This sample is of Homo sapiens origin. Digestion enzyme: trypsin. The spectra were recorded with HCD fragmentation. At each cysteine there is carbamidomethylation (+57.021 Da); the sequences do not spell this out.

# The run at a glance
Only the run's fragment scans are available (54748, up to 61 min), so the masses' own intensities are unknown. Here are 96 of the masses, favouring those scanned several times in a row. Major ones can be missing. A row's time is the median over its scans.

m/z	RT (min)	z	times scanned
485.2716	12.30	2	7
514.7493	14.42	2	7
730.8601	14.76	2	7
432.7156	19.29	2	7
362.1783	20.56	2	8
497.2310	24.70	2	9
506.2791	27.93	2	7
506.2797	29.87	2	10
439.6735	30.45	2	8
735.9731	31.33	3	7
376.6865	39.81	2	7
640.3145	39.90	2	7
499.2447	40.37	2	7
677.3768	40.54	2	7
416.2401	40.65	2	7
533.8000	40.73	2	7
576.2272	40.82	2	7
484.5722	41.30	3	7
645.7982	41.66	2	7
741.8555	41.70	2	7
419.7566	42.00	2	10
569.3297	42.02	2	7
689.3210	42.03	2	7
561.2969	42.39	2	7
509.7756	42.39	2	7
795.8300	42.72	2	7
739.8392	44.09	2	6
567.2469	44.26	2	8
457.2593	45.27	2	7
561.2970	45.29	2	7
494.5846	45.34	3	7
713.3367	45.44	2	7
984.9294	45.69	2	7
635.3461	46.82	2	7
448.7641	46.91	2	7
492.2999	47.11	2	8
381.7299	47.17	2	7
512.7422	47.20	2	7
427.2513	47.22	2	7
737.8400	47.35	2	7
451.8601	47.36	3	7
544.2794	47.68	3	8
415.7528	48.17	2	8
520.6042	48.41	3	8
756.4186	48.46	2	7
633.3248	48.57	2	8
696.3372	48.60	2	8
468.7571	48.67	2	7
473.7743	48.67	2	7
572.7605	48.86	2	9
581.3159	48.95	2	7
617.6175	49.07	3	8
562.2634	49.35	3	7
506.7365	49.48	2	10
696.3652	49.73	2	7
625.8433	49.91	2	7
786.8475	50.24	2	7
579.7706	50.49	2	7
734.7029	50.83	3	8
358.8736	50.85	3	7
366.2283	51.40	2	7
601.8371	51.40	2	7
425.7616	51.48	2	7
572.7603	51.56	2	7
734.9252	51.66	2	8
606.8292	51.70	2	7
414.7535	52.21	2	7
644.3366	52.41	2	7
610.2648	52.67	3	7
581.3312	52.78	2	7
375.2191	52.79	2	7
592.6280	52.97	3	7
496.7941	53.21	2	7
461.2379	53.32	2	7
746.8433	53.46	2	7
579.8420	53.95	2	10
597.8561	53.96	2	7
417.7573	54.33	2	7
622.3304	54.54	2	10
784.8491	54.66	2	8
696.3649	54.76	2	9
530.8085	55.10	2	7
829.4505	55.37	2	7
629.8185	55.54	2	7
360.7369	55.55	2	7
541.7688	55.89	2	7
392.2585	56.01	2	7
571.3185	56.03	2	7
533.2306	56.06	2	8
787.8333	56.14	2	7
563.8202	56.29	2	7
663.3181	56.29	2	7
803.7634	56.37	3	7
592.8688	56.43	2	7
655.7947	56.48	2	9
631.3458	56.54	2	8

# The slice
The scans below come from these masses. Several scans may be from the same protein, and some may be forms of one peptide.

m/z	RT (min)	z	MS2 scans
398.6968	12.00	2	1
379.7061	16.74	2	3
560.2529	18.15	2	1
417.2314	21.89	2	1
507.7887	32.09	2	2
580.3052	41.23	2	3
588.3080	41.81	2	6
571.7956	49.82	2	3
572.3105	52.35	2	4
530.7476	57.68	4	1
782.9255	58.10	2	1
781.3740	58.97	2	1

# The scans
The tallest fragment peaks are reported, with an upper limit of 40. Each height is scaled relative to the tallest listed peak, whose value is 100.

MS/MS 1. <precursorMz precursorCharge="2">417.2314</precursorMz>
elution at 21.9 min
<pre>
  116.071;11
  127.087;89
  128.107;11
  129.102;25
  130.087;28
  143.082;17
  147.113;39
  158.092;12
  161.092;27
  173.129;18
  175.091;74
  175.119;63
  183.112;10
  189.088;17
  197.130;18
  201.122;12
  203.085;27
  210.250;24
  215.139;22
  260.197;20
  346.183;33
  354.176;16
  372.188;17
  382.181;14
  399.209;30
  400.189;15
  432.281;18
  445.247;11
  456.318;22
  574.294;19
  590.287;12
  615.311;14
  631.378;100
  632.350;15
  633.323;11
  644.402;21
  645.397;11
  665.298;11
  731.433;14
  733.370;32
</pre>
Rank 1: AMAQTAIK 98%
Protein: CUGBP Elav-like family member 1 (CELF1, Q92879)
Identified fragments: 129.102 is y1-H2O, 130.087 is y1-NH3, 147.113 is y1, 175.091 is a2, 203.085 is b2, 260.197 is y2, 372.188 is AQTA internal, 432.281 is y4, 631.378 is y6

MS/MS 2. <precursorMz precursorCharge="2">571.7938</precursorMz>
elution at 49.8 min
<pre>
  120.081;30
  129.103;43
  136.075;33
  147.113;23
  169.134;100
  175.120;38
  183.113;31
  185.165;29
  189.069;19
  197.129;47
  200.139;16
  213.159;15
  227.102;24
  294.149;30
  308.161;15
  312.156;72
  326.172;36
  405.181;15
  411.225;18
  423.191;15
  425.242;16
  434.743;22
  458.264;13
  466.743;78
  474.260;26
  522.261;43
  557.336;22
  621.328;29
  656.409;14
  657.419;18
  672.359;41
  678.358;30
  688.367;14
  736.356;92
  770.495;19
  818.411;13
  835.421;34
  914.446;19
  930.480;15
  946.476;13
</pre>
Rank 1: [Gln->pyro-Glu]-QVPVDVVEM[Oxidation]K 99%
Protein: Eukaryotic translation initiation factor 3 subunit B (EIF3B, P55884)
Identified fragments: 129.103 is y1-H2O, 147.113 is y1, 183.113 is a2, 294.149 is y2, 308.161 is b3, 312.156 is PVD internal, 405.181 is y3-H2O, 411.225 is VPVD internal, 423.191 is y3, 434.743 is y8-CH4SO 2+, 458.264 is y4-CH4SO, 466.743 is y8 2+, 522.261 is b5, 621.328 is b6, 672.359 is y6-CH4SO, 736.356 is y6, 835.421 is y7

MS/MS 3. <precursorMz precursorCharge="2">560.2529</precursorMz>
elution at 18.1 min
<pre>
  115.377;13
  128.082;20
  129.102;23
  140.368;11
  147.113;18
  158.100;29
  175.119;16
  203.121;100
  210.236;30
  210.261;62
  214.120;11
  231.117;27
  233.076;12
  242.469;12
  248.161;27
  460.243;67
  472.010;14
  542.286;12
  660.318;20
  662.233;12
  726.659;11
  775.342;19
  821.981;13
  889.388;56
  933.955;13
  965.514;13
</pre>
Rank 1: MVNDAEPDTK 99%
Protein: ATP-dependent RNA helicase DDX18 (DDX18, Q9NVP1)
Identified fragments: 129.102 is y1-H2O, 147.113 is y1, 203.121 is a2, 214.120 is VN internal, 231.117 is b2, 248.161 is y2, 460.243 is y4, 660.318 is y6, 775.342 is y7, 889.388 is y8

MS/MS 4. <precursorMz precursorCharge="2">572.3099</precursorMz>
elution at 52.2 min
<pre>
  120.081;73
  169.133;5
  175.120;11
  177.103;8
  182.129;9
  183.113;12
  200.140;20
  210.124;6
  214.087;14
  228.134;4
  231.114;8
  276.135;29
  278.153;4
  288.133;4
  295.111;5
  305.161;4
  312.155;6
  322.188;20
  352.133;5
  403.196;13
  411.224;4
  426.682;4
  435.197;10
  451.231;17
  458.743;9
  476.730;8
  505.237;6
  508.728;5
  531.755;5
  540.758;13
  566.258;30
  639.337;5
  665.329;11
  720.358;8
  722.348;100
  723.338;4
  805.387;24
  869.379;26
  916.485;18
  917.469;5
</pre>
Rank 1: QVPVDVVEMK 90%
Protein: Eukaryotic translation initiation factor 3 subunit B (EIF3B, P55884)
Identified fragments: 200.140 is a2, 210.124 is b2-H2O, 228.134 is b2, 278.153 is y2, 458.743 is y8 2+, 720.358 is y6, 916.485 is y8

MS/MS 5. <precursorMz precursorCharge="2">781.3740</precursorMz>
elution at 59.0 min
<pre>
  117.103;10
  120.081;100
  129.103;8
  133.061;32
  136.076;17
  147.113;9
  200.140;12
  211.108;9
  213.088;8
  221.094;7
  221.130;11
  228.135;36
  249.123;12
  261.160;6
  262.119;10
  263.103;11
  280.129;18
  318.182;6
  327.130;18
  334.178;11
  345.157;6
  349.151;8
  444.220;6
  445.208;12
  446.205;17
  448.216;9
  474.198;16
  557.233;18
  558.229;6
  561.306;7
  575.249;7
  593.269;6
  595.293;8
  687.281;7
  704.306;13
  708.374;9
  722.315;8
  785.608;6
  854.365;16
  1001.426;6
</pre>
Rank 1: VQYGIFPDNFTFN 99%
Protein: Small ribosomal subunit protein mS27 (MRPS27, Q92552)
Identified fragments: 120.081 is Imm-F, 133.061 is y1, 136.076 is Imm-Y, 200.140 is a2, 211.108 is b2-NH3, 213.088 is PD internal, 221.094 is YG internal, 221.130 is FT-CO internal, 228.135 is b2, 249.123 is FT internal, 261.160 is IF internal, 262.119 is y2-H2O, 263.103 is y2-NH3, 280.129 is y2, 318.182 is GIF internal, 327.130 is PDN internal, 334.178 is YGI internal, 349.151 is QYG internal, 448.216 is b4, 474.198 is FPDN internal, 561.306 is b5, 575.249 is PDNFT internal, 708.374 is b6, 722.315 is PDNFTF internal, 854.365 is y7, 1001.426 is y8

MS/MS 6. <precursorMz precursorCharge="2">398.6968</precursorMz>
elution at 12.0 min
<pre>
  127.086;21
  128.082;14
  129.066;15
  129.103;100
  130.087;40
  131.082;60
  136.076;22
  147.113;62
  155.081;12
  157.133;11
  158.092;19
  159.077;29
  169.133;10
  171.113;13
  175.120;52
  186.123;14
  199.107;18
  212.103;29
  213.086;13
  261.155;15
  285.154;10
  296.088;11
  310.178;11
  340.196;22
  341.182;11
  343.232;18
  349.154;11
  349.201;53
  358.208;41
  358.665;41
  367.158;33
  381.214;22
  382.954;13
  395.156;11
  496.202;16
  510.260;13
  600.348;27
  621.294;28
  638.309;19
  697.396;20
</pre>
Rank 1: SAQEAYK 99%
Protein: ATP-dependent RNA helicase DDX18 (DDX18, Q9NVP1)
Identified fragments: 129.103 is y1-H2O, 130.087 is y1-NH3, 131.082 is a2, 136.076 is Imm-Y, 147.113 is y1, 159.077 is b2, 310.178 is y2, 381.214 is y3, 510.260 is y4, 621.294 is y5-NH3, 638.309 is y5

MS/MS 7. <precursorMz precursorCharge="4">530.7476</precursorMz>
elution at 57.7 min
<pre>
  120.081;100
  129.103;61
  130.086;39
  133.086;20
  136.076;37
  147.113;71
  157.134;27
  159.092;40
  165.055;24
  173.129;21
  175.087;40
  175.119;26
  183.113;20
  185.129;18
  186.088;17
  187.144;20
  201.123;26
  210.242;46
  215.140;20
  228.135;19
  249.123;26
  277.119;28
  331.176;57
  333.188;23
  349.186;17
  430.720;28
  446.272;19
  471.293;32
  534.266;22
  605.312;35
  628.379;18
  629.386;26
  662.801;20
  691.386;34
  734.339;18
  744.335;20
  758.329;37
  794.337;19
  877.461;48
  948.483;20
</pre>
Rank 1: unassigned

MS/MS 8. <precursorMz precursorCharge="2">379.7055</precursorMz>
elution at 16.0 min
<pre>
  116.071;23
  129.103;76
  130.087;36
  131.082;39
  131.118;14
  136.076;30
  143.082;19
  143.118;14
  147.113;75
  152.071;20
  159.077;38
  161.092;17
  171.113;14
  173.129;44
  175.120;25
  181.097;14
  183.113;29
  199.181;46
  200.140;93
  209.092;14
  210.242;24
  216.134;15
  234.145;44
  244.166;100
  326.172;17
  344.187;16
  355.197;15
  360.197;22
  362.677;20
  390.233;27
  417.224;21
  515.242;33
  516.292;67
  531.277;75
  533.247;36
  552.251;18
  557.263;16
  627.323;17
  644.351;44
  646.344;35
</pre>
Rank 1: NLGTEPK 98%
Protein: DNA repair protein XRCC4 (XRCC4, Q13426)
Identified fragments: 129.103 is y1-H2O, 130.087 is y1-NH3, 147.113 is y1, 200.140 is a2, 244.166 is y2, 355.197 is y3-H2O, 515.242 is b5, 531.277 is y5

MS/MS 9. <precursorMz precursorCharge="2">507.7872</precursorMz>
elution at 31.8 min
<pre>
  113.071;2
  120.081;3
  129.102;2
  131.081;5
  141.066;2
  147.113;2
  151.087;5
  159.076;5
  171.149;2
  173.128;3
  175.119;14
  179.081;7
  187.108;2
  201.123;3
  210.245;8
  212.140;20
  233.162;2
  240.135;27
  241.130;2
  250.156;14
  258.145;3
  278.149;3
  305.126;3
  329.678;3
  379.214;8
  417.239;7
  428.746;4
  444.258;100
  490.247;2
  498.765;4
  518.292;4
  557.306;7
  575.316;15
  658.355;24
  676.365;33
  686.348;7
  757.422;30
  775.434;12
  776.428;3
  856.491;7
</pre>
Rank 1: GTVVT[Dehydrated]GTLER 85%
Protein: Elongation factor Tu, mitochondrial (TUFM, P49411)
Identified fragments: 131.081 is a2, 141.066 is b2-H2O, 159.076 is b2, 173.128 is TV-CO internal, 175.119 is y1, 201.123 is TV internal, 240.135 is b3-H2O, 258.145 is b3, 329.678 is y6 2+, 379.214 is y7 2+, 417.239 is y3, 428.746 is y8 2+, 518.292 is y4, 557.306 is y5-H2O, 575.316 is y5, 658.355 is y6, 757.422 is y7, 856.491 is y8

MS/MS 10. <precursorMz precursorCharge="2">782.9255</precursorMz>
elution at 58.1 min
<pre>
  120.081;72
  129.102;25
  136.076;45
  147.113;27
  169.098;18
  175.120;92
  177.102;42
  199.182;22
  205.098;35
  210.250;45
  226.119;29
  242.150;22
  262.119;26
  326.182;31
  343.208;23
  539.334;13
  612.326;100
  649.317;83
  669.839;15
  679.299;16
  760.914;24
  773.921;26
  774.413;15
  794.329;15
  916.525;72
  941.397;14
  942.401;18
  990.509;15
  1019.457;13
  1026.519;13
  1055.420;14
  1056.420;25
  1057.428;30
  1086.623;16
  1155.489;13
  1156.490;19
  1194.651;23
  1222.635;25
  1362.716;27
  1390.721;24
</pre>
Rank 1: none found

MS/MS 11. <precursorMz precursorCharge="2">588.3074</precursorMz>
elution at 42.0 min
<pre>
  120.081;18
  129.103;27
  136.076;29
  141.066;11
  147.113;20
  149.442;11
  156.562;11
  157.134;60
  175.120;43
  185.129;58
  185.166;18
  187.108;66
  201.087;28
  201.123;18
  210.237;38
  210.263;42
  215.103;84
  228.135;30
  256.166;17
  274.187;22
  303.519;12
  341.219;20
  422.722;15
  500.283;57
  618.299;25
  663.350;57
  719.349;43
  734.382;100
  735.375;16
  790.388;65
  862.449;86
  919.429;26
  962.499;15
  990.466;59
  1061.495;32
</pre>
Rank 1: DVVQAYPEVR 99%
Protein: ATP-dependent RNA helicase A (DHX9, Q08211)
Identified fragments: 136.076 is Imm-Y, 175.120 is y1, 187.108 is a2, 215.103 is b2, 228.135 is VQ internal, 274.187 is y2, 422.722 is y7-H2O 2+, 500.283 is y4, 663.350 is y5, 734.382 is y6, 862.449 is y7

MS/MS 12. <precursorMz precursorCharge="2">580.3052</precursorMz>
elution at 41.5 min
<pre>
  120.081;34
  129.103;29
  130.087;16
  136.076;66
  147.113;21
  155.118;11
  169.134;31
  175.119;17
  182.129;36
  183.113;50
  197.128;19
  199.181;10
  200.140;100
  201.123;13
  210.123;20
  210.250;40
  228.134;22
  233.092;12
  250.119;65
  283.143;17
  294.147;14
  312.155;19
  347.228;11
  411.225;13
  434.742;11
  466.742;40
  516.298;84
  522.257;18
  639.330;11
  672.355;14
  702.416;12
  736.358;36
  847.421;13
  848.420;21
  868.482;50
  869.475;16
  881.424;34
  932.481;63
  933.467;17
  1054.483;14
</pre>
Against scan 4, this peptide measures about 15.99 Da heavier. Recurring here: scan 4's b2. Moved by the same mass, divided by the ion's charge: that scan's y2 to 294.147, y6 to 736.358, y8 to 932.481, y8 2+ to 466.742.
Rank 1: QVPVDVVEM[Oxidation]K 99%
Protein: Eukaryotic translation initiation factor 3 subunit B (EIF3B, P55884)
Identified fragments: 129.103 is y1-H2O, 130.087 is y1-NH3, 147.113 is y1, 200.140 is a2, 210.123 is b2-H2O, 228.134 is b2, 294.147 is y2, 312.155 is PVD internal, 411.225 is VPVD internal, 434.742 is y8-CH4SO 2+, 466.742 is y8 2+, 522.257 is y4, 639.330 is PVDVVE internal, 672.355 is y6-CH4SO, 736.358 is y6, 868.482 is y8-CH4SO, 932.481 is y8

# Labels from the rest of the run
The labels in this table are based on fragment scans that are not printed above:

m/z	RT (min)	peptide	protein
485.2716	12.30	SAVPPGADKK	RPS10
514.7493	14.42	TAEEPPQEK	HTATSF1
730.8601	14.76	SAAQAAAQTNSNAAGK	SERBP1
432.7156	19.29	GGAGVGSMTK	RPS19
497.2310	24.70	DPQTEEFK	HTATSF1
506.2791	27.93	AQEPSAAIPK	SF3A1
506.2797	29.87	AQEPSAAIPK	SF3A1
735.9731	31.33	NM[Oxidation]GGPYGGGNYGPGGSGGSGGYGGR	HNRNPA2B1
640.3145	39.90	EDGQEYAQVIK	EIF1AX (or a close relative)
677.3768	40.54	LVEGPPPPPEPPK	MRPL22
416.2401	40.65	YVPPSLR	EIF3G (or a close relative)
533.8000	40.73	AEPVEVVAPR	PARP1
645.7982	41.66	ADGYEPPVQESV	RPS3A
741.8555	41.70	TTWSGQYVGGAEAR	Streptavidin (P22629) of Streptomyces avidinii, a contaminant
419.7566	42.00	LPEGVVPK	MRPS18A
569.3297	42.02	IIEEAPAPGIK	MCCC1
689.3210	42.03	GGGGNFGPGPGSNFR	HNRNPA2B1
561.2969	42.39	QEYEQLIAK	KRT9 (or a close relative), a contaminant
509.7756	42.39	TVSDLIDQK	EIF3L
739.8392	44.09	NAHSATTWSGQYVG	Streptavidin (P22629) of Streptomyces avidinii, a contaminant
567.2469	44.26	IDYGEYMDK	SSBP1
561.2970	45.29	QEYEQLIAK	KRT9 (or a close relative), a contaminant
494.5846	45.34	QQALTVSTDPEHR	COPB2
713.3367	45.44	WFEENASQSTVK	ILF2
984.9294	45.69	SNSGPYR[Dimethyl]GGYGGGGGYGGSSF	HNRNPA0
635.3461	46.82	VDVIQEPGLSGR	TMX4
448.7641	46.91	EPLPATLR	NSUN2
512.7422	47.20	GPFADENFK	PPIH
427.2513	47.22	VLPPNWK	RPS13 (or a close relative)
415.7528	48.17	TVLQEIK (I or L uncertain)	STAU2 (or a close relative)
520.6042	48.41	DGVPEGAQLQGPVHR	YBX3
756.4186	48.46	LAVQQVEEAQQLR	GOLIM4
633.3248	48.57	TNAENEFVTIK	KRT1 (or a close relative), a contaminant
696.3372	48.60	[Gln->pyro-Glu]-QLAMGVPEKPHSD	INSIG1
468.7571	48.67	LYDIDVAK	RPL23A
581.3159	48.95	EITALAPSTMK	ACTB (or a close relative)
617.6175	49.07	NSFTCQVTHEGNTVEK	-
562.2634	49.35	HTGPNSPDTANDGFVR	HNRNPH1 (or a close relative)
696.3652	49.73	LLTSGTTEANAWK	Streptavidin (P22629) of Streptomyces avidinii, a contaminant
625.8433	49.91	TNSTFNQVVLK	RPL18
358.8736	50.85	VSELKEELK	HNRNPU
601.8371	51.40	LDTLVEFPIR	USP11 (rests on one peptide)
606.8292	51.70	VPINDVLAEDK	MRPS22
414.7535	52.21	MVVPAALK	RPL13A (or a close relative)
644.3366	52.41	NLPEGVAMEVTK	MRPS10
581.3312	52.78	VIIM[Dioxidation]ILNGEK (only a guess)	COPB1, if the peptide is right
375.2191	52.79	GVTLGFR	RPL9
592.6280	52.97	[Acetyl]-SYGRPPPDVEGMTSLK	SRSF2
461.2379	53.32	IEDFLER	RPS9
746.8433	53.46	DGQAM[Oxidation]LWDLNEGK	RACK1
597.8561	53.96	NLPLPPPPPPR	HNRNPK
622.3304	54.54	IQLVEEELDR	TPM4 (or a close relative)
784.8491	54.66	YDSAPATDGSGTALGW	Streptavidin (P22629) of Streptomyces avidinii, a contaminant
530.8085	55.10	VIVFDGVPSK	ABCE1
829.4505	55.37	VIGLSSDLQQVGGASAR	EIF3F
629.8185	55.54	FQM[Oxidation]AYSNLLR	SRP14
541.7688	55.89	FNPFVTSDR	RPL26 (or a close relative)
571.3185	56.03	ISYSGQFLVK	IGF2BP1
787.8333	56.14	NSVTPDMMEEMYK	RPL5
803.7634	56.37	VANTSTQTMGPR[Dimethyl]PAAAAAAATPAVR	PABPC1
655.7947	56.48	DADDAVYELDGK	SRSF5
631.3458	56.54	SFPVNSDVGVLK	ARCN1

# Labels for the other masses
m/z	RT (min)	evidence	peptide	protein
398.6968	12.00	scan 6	SAQEAYK	DDX18
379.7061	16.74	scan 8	NLGTEPK	XRCC4
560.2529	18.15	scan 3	MVNDAEPDTK	DDX18
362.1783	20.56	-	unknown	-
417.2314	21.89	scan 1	AMAQTAIK	CELF1
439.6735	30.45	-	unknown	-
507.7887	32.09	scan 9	GTVVT[Dehydrated]GTLER	TUFM
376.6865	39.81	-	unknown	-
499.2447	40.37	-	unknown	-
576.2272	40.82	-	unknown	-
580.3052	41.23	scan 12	QVPVDVVEM[Oxidation]K	EIF3B
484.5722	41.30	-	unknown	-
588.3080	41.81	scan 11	DVVQAYPEVR	DHX9
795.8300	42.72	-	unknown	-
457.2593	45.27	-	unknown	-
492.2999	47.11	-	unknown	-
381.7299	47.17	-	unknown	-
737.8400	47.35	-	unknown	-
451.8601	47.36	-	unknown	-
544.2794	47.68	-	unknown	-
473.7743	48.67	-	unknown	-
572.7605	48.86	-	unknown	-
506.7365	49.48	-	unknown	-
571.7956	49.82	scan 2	[Gln->pyro-Glu]-QVPVDVVEM[Oxidation]K	EIF3B
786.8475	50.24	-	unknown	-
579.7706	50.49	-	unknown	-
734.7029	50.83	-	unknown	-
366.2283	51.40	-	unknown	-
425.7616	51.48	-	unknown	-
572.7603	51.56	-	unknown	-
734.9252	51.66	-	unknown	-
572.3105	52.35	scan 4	QVPVDVVEMK	EIF3B
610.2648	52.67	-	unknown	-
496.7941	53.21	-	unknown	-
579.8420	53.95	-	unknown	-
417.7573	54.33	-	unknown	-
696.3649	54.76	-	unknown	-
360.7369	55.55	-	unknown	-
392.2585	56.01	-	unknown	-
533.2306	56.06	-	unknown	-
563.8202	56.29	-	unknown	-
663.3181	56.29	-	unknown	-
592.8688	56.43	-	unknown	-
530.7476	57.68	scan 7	unknown	-
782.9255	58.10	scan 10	unknown	-
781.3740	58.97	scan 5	VQYGIFPDNFTFN	MRPS27

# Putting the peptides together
- Scans 3 and 6: 2 peptides of ATP-dependent RNA helicase DDX18 (DDX18, Q9NVP1). These scans cover residues 117-126 and 578-584 of its 670 residues.